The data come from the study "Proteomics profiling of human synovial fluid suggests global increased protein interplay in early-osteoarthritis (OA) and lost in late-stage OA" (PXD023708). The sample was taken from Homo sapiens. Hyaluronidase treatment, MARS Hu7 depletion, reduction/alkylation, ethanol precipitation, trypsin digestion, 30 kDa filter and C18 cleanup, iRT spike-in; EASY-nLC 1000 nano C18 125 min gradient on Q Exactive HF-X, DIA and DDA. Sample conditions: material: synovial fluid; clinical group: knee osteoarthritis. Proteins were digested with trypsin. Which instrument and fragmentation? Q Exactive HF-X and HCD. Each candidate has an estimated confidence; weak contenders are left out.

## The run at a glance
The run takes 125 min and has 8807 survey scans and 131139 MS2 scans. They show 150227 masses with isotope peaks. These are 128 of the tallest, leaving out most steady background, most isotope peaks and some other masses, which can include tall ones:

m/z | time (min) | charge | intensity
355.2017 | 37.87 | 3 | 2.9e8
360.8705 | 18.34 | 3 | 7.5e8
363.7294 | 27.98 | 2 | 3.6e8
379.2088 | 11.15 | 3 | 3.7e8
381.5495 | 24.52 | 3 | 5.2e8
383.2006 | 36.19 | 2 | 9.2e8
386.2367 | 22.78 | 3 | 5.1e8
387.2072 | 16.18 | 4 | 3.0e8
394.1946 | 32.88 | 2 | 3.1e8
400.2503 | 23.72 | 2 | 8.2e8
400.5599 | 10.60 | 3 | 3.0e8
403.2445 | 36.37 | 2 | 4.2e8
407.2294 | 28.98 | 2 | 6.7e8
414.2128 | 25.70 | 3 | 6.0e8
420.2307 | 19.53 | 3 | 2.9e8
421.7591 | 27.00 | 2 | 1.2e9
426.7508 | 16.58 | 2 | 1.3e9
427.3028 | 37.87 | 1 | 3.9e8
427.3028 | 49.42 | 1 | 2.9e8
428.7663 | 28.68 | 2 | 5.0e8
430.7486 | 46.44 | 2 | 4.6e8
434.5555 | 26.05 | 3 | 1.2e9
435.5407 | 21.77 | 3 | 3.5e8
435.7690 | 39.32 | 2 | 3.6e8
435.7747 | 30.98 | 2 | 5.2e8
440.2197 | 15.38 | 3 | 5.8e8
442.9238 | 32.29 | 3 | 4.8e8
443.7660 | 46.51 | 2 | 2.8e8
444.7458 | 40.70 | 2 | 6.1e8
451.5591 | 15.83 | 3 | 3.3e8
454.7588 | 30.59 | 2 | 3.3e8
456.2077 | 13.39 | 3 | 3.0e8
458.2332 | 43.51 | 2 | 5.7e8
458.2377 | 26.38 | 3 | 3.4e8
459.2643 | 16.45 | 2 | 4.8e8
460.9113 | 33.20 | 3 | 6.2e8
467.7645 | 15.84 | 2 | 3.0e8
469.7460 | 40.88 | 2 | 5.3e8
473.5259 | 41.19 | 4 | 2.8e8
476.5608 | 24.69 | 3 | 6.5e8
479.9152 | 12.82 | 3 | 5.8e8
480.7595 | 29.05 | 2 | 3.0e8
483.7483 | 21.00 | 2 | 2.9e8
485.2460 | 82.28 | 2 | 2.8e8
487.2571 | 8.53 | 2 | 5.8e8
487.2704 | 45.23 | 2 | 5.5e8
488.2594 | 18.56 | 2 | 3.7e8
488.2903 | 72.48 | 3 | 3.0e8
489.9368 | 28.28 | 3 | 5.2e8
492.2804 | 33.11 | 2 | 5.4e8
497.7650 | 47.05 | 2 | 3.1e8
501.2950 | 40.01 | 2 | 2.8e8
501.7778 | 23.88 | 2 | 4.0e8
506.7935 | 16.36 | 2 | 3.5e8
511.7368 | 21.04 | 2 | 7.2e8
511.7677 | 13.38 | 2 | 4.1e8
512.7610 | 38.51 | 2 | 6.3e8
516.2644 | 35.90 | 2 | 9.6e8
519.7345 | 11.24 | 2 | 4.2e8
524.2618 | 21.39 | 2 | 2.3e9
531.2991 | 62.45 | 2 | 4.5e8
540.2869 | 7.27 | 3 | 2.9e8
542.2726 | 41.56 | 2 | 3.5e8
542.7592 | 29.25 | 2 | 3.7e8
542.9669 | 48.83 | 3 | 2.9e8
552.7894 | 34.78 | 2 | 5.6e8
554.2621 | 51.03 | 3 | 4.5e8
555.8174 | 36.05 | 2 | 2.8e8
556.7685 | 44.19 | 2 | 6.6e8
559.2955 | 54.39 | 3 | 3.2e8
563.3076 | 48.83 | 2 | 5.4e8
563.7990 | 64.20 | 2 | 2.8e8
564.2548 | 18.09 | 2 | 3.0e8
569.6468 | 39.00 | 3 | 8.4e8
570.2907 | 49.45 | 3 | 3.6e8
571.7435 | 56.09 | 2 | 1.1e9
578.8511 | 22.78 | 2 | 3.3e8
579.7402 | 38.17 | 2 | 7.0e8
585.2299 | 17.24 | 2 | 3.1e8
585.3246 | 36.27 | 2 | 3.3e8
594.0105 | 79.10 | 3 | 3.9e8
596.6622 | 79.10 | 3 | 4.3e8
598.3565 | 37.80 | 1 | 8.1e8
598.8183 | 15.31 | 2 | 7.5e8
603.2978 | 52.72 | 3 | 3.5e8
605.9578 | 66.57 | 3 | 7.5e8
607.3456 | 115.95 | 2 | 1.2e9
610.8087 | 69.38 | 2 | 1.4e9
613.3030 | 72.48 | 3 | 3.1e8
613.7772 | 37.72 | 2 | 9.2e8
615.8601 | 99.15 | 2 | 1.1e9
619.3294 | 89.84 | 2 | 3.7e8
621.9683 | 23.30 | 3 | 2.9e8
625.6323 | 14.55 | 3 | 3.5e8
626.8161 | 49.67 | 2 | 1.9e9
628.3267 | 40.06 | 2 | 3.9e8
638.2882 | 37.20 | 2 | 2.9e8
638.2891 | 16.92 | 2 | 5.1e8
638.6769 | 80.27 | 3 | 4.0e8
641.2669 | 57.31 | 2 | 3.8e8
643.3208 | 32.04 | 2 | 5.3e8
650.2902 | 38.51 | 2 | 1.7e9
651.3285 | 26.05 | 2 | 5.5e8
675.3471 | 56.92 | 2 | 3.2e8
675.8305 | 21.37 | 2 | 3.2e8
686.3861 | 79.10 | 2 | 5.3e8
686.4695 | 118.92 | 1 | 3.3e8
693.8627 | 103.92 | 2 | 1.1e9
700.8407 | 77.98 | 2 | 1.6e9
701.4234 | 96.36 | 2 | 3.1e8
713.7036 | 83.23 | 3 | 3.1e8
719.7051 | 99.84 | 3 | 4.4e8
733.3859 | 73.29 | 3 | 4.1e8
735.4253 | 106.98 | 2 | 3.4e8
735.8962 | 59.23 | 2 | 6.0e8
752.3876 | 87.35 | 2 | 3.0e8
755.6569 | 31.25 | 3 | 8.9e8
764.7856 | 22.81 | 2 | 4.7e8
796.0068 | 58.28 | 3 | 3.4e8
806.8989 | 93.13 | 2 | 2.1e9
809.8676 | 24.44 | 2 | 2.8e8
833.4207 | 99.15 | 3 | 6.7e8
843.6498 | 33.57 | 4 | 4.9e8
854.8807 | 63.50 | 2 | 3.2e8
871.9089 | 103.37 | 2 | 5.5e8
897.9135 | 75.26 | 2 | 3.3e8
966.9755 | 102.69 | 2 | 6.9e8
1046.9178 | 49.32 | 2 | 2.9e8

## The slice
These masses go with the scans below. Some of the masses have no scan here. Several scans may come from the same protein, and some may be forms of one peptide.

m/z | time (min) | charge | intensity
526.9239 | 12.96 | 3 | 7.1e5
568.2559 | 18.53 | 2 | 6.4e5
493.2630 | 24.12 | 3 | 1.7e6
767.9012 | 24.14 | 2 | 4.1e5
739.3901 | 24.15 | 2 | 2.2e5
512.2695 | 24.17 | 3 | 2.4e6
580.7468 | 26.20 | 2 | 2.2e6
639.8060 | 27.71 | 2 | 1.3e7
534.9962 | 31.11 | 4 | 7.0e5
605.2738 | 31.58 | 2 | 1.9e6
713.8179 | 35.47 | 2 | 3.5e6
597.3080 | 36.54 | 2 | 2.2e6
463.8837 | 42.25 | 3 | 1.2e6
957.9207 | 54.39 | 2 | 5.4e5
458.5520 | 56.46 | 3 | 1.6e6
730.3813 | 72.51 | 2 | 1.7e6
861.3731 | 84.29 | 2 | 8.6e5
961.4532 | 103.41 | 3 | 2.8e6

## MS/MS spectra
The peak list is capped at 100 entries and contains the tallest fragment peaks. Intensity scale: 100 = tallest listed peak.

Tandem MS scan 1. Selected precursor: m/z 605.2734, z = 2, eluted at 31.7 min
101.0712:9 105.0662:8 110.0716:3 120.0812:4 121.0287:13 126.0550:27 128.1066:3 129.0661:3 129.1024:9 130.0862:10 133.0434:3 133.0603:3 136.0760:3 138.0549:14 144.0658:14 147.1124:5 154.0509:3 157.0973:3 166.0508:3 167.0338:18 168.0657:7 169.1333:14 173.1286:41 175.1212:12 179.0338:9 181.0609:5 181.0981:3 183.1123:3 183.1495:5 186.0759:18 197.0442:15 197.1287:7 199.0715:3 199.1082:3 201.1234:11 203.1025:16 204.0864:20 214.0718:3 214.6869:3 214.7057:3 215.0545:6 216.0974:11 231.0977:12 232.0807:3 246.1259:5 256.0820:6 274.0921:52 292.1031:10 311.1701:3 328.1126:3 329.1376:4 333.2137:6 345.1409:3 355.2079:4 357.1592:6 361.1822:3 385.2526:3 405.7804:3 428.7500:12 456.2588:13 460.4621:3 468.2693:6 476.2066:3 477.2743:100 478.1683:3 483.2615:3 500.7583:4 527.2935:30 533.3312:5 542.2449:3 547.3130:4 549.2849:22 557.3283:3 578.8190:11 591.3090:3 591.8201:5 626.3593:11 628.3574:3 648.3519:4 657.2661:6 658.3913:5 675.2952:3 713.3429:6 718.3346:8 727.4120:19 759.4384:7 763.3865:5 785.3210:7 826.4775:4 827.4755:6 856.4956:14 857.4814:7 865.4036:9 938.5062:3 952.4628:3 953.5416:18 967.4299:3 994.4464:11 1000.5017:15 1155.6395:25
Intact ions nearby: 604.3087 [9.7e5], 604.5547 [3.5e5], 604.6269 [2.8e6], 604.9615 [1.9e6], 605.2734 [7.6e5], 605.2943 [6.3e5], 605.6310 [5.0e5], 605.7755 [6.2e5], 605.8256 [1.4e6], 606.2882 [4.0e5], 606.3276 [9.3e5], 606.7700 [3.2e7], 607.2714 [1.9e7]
Assigned peaks: 175.1212 y1 | 994.4464 y8 | 216.0974 b2 | 101.0712 imm. Q | 865.4036 y7 | 718.3346 y6 | 120.0812 imm. F | 361.1822 y3 | 476.2066 y4 | 328.1126 b3-NH3 | 345.1409 b3 | 199.0715 b2-NH3
Matches:
1. SQEFLEDADR - fairly high
From: Vascular cell adhesion protein 1 (VCAM1, P19320)

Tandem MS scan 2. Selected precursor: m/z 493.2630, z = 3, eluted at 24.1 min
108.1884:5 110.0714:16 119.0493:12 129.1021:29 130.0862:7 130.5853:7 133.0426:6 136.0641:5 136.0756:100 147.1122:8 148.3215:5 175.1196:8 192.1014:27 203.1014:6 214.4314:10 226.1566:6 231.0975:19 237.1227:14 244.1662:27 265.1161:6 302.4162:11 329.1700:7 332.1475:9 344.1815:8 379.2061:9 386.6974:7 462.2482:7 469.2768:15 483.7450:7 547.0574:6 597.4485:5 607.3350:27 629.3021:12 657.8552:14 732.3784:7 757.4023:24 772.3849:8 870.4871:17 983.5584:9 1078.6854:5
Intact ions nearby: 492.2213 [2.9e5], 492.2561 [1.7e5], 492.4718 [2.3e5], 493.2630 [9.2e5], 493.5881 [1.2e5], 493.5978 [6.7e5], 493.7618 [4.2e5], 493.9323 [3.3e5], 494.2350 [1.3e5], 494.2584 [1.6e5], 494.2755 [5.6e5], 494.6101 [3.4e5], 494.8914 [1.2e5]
Assigned peaks: 136.0756 imm. Y | 129.1021 y1-H2O | 244.1662 y2 | 607.3350 y10++ | 757.4023 y6 | 231.0975 TE internal | 870.4871 y7 | 469.2768 y4 | 657.8552 y11++ | 237.1227 a2 | 629.3021 y5 | 379.2061 y6++ | 332.1475 TTE internal | 983.5584 y8 | 344.1815 TEI internal | 147.1122 y1 | 130.0862 y1-NH3 | 133.0426 imm. C(cam) | 265.1161 b2 | 203.1014 TT internal | 226.1566 y2-H2O
Matches:
1. YTTEIIKC[+57.0215]PQPK - high
From: Complement C1r subcomponent (C1R, P00736)

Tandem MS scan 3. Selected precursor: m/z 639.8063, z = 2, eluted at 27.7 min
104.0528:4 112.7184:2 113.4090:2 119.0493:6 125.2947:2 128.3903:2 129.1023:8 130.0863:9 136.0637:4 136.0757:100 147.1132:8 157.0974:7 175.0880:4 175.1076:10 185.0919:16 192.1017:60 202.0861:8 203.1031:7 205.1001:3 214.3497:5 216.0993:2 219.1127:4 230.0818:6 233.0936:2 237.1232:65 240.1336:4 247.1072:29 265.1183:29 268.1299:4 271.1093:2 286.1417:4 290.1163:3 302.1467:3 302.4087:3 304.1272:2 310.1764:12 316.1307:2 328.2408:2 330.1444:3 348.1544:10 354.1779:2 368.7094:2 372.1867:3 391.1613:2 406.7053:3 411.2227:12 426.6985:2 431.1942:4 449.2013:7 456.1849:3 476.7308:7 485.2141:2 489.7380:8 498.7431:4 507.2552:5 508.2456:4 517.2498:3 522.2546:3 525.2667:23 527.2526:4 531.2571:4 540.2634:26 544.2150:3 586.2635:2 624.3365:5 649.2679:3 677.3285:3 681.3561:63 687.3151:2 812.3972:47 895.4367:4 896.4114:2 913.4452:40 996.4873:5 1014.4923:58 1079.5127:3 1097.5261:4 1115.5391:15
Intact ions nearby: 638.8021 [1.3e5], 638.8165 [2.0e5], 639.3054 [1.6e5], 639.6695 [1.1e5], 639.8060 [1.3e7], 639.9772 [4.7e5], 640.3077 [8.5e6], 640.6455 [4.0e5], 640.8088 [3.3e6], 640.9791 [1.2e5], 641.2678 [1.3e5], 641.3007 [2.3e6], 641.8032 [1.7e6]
Assigned peaks: 136.0757 imm. Y | 237.1232 a2 | 681.3561 y6 | 1014.4923 y9 | 812.3972 y7 | 913.4452 y8 | 265.1183 b2 | 247.1072 b2-H2O | 525.2667 y4 | 185.0919 TT-H2O internal | 1115.5391 y10 | 411.2227 y3 | 310.1764 y2 | 175.1076 TT-CO internal | 348.1544 b3-H2O | 130.0863 y1-NH3 | 147.1132 y1 | 129.1023 y1-H2O | 449.2013 b4-H2O | 157.0974 GV internal | 203.1031 TT internal | 996.4873 y9-H2O | 624.3365 y5 | 507.2552 y4-H2O | 508.2456 y4-NH3 | 104.0528 imm. M | 895.4367 y8-H2O | 498.7431 y9-H2O++ | 1097.5261 y10-H2O | 372.1867 GVNT internal | 406.7053 y7++ | 205.1001 TM-CO internal | 290.1163 TMG internal | 233.0936 TM internal | 216.0993 NT internal | 896.4114 y8-NH3 | 391.1613 TTMG internal
Matches:
1. YTTTMGVNTYK - high
From: Complement C1r subcomponent (C1R, P00736)

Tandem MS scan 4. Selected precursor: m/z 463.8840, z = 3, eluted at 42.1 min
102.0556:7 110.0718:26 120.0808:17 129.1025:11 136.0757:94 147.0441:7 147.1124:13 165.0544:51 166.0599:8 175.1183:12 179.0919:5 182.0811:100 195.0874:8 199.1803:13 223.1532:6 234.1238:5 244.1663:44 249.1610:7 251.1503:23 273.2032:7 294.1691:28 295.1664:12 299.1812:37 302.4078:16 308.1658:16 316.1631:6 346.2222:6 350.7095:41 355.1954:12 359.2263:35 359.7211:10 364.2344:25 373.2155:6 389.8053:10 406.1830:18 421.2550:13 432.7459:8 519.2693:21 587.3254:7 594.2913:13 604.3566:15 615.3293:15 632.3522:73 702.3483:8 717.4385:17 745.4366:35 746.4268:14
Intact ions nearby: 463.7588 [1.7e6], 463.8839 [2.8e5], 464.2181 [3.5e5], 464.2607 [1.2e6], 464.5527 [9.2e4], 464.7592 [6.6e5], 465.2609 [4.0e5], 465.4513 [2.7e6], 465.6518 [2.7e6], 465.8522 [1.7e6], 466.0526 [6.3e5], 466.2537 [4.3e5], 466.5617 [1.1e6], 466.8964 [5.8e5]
Assigned peaks: 244.1663 y2 | 110.0718 imm. H | 364.2344 b3 | 251.1503 b2 | 120.0808 imm. F | 594.2913 b5 | 147.1124 y1 | 355.1954 y3-H2O | 129.1025 y1-H2O | 102.0556 imm. E | 373.2155 y3 | 316.1631 y5-H2O++ | 346.2222 b3-H2O | 223.1532 a2
Matches:
1. LHIDDM[+15.9949]EFEPK - high
From: Vascular cell adhesion protein 1 (VCAM1, P19320)

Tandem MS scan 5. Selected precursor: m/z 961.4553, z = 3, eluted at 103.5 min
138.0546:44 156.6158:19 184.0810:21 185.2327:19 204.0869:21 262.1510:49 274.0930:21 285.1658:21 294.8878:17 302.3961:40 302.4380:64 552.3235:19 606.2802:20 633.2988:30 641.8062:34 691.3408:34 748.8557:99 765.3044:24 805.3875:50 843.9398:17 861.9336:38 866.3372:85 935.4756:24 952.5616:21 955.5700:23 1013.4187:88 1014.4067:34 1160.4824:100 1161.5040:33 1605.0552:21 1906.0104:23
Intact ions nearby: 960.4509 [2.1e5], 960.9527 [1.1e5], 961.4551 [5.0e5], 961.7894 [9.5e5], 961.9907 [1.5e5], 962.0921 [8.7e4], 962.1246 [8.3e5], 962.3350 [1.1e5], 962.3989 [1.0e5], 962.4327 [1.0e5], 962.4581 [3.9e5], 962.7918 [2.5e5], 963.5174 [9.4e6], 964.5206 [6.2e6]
Assigned peaks: 1160.4824 y10 | 748.8557 b14++ | 1013.4187 y9 | 866.3372 y8 | 805.3875 b15++ | 262.1510 y2 | 861.9336 b16++ | 691.3408 b13++ | 641.8062 b12++ | 633.2988 b12-NH3++ | 765.3044 y7 | 935.4756 b17++ | 285.1658 b2 | 606.2802 b11++
Matches:
1. QRPPDLDTSSNAVDLLFFTDESGDSR - fairly high
From: Complement C1r subcomponent (C1R, P00736)

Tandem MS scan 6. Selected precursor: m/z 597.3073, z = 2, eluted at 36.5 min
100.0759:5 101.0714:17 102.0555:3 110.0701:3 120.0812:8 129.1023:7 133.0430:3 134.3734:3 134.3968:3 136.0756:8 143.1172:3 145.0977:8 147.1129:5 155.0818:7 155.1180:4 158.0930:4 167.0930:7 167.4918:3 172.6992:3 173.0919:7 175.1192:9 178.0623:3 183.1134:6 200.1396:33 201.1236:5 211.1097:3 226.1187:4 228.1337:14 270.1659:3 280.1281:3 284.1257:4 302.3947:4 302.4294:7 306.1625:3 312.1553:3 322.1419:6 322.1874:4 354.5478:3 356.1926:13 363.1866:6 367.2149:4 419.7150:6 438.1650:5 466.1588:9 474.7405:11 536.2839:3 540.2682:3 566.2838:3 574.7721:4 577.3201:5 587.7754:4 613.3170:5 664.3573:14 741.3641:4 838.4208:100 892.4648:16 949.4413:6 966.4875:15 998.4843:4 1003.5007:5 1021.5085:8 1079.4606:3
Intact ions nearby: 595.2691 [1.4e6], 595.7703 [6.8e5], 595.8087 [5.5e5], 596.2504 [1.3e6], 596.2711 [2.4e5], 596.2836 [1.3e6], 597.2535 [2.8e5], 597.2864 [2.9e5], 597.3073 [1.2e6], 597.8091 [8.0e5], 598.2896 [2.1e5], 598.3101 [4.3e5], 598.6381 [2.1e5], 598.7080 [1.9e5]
Assigned peaks: 838.4208 y6 | 200.1396 a2 | 101.0714 imm. Q | 966.4875 y7 | 228.1337 b2 | 356.1926 b3 | 175.1192 y1 | 136.0756 imm. Y | 120.0812 imm. F | 419.7150 y6++ | 949.4413 y7-NH3 | 613.3170 y4 | 322.1874 y2 | 158.0930 y1-NH3 | 226.1187 QP internal | 741.3641 y5 | 211.1097 b2-NH3
Matches:
1. NLQPQYQFR - high
From: Complement C1r subcomponent (C1R, P00736)

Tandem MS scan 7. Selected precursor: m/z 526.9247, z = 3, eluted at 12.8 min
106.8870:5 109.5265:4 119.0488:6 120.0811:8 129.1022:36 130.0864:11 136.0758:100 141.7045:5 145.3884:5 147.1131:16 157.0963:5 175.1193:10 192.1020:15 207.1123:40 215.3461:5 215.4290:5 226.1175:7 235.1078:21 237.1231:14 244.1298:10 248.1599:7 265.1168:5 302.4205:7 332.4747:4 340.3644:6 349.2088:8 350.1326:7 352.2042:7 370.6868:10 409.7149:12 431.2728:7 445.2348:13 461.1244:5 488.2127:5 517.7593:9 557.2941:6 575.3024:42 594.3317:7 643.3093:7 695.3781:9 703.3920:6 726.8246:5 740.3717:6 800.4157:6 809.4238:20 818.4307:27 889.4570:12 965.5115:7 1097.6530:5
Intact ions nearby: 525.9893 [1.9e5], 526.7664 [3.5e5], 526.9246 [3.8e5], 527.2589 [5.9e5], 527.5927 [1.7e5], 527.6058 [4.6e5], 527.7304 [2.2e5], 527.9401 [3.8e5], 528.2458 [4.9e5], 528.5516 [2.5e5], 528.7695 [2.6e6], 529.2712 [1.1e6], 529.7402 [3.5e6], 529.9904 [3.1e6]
Assigned peaks: 136.0758 imm. Y | 809.4238 y6 | 237.1231 a2 | 175.1193 y1 | 695.3781 y5 | 594.3317 y4 | 431.2728 y3 | 965.5115 y8 | 265.1168 b2
Matches:
1. YTTTM[+15.9949]GVNTYK[+57.0215]AR - medium
From: Complement C1r subcomponent (C1R, P00736), if the peptide is right

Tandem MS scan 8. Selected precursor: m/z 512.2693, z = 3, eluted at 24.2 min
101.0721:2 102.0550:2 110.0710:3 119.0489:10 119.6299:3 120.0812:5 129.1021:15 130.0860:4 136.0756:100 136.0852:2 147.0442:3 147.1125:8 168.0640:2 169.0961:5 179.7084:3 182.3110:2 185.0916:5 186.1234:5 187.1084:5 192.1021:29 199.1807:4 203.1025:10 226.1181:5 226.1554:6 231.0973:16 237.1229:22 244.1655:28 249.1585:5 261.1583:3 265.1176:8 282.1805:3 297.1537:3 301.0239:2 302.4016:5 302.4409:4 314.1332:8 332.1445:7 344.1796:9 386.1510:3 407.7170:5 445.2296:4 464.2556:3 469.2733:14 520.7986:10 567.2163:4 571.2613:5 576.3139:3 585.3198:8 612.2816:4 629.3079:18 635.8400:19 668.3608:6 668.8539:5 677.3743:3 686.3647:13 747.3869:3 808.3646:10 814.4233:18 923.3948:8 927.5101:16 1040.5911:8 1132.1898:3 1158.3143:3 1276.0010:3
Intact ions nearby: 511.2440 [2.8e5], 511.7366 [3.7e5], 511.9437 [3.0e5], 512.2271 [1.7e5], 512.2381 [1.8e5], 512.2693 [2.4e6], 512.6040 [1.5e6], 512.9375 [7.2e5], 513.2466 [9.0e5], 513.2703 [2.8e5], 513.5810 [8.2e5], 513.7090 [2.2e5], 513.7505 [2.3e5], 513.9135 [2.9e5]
Against scan 2, this peptide measures about 57.02 Da heavier. Recurring here: that scan's b2, y1, y2, y4 and y5. Moved by the same mass, divided by the ion's charge: that scan's y6 to 814.4233, y6++ to 407.7170, y7 to 927.5101, y8 to 1040.5911, y10++ to 635.8400.
Assigned peaks: 136.0756 imm. Y | 244.1655 y2 | 237.1229 a2 | 635.8400 y10++ | 814.4233 y6 | 629.3079 y5 | 927.5101 y7 | 231.0973 TE internal | 129.1021 y1-H2O | 469.2733 y4 | 686.3647 y11++ | 520.7986 y8++ | 203.1025 TT internal | 344.1796 TEI internal | 585.3198 y9++ | 265.1176 b2 | 1040.5911 y8 | 314.1332 TTE-H2O internal | 147.1125 y1 | 332.1445 TTE internal | 226.1554 y2-H2O | 407.7170 y6++ | 185.0916 TT-H2O internal | 226.1181 PQ internal | 571.2613 K[+57.0215]C[+57.0215]PQ internal | 130.0860 y1-NH3 | 445.2296 b7-NH3++ | 612.2816 y5-NH3 | 464.2556 y7++ | 576.3139 y9-H2O++ | 386.1510 C[+57.0215]PQ internal | 102.0550 imm. E | 101.0721 imm. Q
Matches:
1. YTTEIIK[+57.0215]C[+57.0215]PQPK - fairly high
From: Complement C1r subcomponent (C1R, P00736)

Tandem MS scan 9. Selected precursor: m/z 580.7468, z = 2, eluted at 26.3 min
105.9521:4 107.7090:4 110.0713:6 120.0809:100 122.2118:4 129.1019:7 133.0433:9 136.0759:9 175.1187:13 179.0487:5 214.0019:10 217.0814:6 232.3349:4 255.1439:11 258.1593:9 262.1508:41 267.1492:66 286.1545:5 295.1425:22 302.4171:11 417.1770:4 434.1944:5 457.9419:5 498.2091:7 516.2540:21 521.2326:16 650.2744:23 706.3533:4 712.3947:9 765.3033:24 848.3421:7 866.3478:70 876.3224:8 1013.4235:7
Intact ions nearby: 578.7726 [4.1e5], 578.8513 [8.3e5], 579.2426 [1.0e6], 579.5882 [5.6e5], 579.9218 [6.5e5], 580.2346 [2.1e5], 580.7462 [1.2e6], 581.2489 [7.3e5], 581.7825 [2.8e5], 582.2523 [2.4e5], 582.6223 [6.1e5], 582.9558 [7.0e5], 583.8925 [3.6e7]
Against scan 5, the neutral mass is about 1721.87 Da lighter. Shared peaks include scan 5's y2, y7, y8 and y9.
Assigned peaks: 120.0809 imm. F | 866.3478 y8 | 267.1492 a2 | 262.1508 y2 | 765.3033 y7 | 650.2744 y6 | 295.1425 b2 | 521.2326 y5 | 175.1187 y1 | 1013.4235 y9 | 848.3421 y8-H2O | 498.2091 y9-H2O++ | 217.0814 TD internal | 434.1944 y4 | 417.1770 y4-NH3
Matches:
1. FFTDESGDSR - high
From: Complement C1r subcomponent (C1R, P00736)

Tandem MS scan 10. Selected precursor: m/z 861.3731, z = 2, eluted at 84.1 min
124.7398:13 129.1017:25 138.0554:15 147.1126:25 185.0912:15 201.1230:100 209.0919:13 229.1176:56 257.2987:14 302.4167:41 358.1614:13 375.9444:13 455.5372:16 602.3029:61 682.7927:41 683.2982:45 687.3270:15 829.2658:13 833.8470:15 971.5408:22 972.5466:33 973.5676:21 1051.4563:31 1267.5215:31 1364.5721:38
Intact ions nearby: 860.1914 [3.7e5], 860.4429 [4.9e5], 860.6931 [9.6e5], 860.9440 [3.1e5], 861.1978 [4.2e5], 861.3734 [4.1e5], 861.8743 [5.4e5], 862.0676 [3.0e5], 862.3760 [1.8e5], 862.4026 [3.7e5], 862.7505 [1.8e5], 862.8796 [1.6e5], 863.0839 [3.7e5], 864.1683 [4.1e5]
Assigned peaks: 201.1230 a2 | 229.1176 b2 | 683.2982 y11++ isotope | 682.7927 y11++ | 1364.5721 y11 | 1051.4563 y8 | 1267.5215 y10 | 129.1017 y1-H2O | 147.1126 y1 | 185.0912 PS internal | 687.3270 y5 | 358.1614 b3
Matches:
1. DLEPSEGC[+57.0215]FYDYVK - fairly high
From: Complement C1r subcomponent (C1R, P00736)

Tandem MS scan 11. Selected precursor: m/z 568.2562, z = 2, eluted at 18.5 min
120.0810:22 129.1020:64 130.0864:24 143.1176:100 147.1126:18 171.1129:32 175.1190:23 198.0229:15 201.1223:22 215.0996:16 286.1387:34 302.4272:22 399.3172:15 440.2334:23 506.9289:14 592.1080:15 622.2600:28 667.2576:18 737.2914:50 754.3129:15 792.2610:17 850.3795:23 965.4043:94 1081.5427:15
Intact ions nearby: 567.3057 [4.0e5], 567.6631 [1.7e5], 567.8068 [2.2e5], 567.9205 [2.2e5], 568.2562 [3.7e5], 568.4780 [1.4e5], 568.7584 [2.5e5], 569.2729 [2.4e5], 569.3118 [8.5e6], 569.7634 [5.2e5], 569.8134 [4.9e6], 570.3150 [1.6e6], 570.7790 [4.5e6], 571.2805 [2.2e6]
Assigned peaks: 143.1176 a2 | 965.4043 y8 | 737.2914 y6 | 286.1387 b3 | 171.1129 b2 | 622.2600 y5 | 850.3795 y7 | 175.1190 y1
Matches:
1. AVDLDEC[+57.0215]ASR - high
From: Complement C1r subcomponent (C1R, P00736)

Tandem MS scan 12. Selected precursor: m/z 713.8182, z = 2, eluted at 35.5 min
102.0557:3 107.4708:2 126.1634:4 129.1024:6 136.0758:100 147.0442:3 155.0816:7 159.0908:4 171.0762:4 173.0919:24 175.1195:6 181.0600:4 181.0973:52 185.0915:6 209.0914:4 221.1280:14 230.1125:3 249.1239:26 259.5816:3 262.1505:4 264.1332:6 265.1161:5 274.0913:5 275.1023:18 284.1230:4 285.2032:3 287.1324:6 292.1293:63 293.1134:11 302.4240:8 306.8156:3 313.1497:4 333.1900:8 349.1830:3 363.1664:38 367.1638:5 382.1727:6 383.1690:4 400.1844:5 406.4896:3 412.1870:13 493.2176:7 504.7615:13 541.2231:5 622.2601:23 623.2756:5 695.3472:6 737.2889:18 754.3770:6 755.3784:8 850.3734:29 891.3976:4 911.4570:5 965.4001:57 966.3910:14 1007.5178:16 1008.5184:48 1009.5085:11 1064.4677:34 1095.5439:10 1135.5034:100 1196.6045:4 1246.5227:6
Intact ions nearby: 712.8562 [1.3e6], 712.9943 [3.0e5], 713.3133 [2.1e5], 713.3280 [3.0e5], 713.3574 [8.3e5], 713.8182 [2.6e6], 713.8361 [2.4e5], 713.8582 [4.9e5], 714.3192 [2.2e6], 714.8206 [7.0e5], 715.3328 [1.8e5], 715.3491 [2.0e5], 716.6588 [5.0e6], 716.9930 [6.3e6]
Against scan 11, this peptide measures about 291.12 Da heavier. Recurring here: scan 11's y1, y5, y6, y7 and y8.
Assigned peaks: 136.0758 imm. Y | 1135.5034 y10 | 292.1293 b2 | 965.4001 y8 | 363.1664 b3 | 1064.4677 y9 | 850.3734 y7 | 622.2601 y5 | 275.1023 b2-NH3 | 737.2889 y6 | 333.1900 y3 | 493.2176 y4 | 264.1332 a2 | 175.1195 y1 | 623.2756 y11-H2O++ | 262.1505 y2 | 102.0557 imm. E
Matches:
1. YQAVDLDEC[+57.0215]ASR - high
From: Complement C1r subcomponent (C1R, P00736)

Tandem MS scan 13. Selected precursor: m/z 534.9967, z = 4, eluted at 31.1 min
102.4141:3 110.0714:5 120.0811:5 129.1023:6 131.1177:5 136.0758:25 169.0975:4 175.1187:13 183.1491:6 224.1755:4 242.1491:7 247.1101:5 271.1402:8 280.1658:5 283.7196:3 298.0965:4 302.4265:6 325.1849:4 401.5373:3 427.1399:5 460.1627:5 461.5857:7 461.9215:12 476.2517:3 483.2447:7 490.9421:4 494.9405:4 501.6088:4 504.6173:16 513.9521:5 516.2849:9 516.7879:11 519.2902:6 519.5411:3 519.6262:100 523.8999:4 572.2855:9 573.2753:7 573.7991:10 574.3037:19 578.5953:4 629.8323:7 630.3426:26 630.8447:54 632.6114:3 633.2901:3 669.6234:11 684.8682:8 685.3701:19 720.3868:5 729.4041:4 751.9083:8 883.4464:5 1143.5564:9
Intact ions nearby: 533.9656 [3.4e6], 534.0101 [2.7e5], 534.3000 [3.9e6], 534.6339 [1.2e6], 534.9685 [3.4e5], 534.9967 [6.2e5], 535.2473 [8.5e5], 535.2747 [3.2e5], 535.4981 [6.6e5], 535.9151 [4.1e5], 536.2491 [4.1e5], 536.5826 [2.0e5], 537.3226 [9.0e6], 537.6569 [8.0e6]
Assigned peaks: 136.0758 imm. Y | 175.1187 y1 | 1143.5564 y8 | 572.2855 y8++ | 242.1491 b2 | 720.3868 y5 | 110.0714 imm. H | 883.4464 y6 | 578.5953 b12+++ | 523.8999 y11+++ | 632.6114 y13+++
Matches:
1. IQYYC[+57.0215]HEPYYK[+57.0215]MQTR - low
2. IQYYC[+57.0215]HEPYYKM[+57.0215]QTR - very low
The doubt is over which residue is modified.
From: Complement C1r subcomponent (C1R, P00736), if the peptide is right

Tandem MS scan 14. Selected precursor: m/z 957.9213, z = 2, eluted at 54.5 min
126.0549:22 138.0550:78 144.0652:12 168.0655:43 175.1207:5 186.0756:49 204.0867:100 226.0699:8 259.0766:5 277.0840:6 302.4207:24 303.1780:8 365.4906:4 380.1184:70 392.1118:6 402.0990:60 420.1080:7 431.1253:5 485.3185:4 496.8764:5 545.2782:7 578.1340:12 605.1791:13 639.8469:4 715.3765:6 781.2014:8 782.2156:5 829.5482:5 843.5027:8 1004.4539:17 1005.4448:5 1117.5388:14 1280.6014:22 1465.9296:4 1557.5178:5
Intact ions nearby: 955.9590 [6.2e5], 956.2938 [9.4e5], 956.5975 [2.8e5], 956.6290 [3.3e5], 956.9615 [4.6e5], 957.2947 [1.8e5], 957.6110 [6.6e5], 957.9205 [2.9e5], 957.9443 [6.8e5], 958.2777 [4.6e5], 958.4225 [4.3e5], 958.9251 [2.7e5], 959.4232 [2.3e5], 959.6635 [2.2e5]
Assigned peaks: 1280.6014 y11 | 1004.4539 y9 | 1117.5388 y10 | 303.1780 y3 | 545.2782 y5 | 392.1118 b3 | 277.0840 b2 | 715.3765 y7 | 259.0766 b2-H2O | 175.1207 y1
Matches:
1. M[+15.9949]EDSGVYLC[+57.0215]EGINQAGR - fairly high
From: Vascular cell adhesion protein 1 (VCAM1, P19320)

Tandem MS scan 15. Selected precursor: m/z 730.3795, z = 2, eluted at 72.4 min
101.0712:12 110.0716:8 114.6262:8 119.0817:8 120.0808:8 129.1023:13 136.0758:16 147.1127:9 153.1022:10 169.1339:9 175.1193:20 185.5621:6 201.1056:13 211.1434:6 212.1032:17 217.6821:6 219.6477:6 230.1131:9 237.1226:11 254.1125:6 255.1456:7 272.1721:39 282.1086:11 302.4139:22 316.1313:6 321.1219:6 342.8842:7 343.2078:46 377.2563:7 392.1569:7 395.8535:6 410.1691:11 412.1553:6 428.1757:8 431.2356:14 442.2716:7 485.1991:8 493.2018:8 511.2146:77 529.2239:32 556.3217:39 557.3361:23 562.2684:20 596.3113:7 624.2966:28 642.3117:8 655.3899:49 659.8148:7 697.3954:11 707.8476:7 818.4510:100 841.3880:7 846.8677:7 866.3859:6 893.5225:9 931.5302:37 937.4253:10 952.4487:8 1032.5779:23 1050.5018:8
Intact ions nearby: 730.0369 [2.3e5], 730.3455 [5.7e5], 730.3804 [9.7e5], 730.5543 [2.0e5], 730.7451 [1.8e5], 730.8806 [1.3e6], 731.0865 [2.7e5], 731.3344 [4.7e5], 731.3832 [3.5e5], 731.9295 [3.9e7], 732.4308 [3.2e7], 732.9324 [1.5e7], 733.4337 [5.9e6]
Assigned peaks: 818.4510 y7 | 511.2146 b5-H2O | 655.3899 y6 | 343.2078 y3 | 272.1721 y2 | 556.3217 y5 | 931.5302 y8 | 529.2239 b5 | 624.2966 b6-H2O | 1032.5779 y9 | 175.1193 y1 | 212.1032 TQ-H2O internal | 136.0758 imm. Y | 101.0712 imm. Q | 410.1691 b4-H2O | 282.1086 b3-H2O | 230.1131 TQ internal | 428.1757 b4 | 642.3117 b6 | 255.1456 y2-NH3 | 442.2716 y4
Matches:
1. [-17.0265]-QSTQTLYVNVAPR - high
From: Vascular cell adhesion protein 1 (VCAM1, P19320)
Likely also present: TYM[+15.9949]LAFDVNDEK/2 at m/z 731.33, with 147.1127 y1 | 412.1553 b3 | 866.3859 y7 | 937.4253 y8 | 1050.5018 y9

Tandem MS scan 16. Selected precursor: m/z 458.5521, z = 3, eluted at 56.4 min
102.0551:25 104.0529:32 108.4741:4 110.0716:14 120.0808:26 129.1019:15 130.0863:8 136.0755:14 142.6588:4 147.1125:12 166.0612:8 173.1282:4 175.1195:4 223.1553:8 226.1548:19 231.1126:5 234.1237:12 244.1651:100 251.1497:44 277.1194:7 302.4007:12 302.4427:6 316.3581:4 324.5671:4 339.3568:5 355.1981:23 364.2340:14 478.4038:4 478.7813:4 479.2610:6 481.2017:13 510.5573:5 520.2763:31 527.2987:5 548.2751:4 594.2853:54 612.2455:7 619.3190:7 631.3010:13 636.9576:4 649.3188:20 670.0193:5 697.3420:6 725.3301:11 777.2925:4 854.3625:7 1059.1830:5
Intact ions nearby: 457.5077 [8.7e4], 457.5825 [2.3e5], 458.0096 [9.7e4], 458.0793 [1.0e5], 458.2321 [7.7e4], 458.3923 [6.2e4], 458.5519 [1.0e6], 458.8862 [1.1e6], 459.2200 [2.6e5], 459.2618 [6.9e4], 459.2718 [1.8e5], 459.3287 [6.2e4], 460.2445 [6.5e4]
Compared with scan 4, the neutral mass is about 16.00 Da lighter. The peaks in common include that scan's b2, b3, b5, y1 and y2.
Assigned peaks: 244.1651 y2 | 594.2853 b5 | 251.1497 b2 | 104.0529 imm. M | 520.2763 y4 | 120.0808 imm. F | 102.0551 imm. E | 355.1981 y3-H2O | 649.3188 y5 | 226.1548 y2-H2O | 129.1019 y1-H2O | 110.0716 imm. H | 364.2340 b3 | 481.2017 HIDD internal | 147.1125 y1 | 725.3301 b6 | 130.0863 y1-NH3 | 223.1553 a2 | 854.3625 b7 | 277.1194 EF internal | 479.2610 b4
Matches:
1. LHIDDMEFEPK - high
From: Vascular cell adhesion protein 1 (VCAM1, P19320)

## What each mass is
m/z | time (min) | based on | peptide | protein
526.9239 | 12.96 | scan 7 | YTTTM[+15.9949]GVNTYK[+57.0215]AR (uncertain) | C1R, if the peptide is right
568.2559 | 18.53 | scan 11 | AVDLDEC[+57.0215]ASR | C1R
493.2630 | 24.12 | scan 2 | YTTEIIKC[+57.0215]PQPK | C1R
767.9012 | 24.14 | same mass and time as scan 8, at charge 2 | YTTEIIK[+57.0215]C[+57.0215]PQPK | C1R
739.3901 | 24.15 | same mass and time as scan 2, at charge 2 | YTTEIIKC[+57.0215]PQPK | C1R
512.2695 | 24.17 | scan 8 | YTTEIIK[+57.0215]C[+57.0215]PQPK | C1R
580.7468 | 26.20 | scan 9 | FFTDESGDSR | C1R
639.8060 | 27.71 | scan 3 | YTTTMGVNTYK | C1R
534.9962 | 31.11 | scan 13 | IQYYC[+57.0215]HEPYYK[+57.0215]MQTR (uncertain) | C1R, if the peptide is right
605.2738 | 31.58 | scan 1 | SQEFLEDADR | VCAM1
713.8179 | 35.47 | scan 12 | YQAVDLDEC[+57.0215]ASR | C1R
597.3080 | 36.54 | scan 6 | NLQPQYQFR | C1R
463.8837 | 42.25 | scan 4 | LHIDDM[+15.9949]EFEPK | VCAM1
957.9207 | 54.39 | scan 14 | M[+15.9949]EDSGVYLC[+57.0215]EGINQAGR | VCAM1
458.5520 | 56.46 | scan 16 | LHIDDMEFEPK | VCAM1
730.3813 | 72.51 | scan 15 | [-17.0265]-QSTQTLYVNVAPR | VCAM1
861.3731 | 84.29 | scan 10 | DLEPSEGC[+57.0215]FYDYVK | C1R
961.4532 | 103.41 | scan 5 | QRPPDLDTSSNAVDLLFFTDESGDSR | C1R

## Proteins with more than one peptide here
- Scans 1, 4, 14, 15 and 16: 4 peptides of Vascular cell adhesion protein 1 (VCAM1, P19320). These scans cover residues 161-170, 487-497, 500-512 and 571-587 of its 739 residues.
- Scans 2, 3, 5, 6, 8, 9, 10, 11 and 12: 8 peptides of Complement C1r subcomponent (C1R, P00736). These scans cover residues 64-77, 138-149, 271-296, 302-313, 323-331 and 389-399 of its 705 residues. Scans 7 and 13 may belong here too.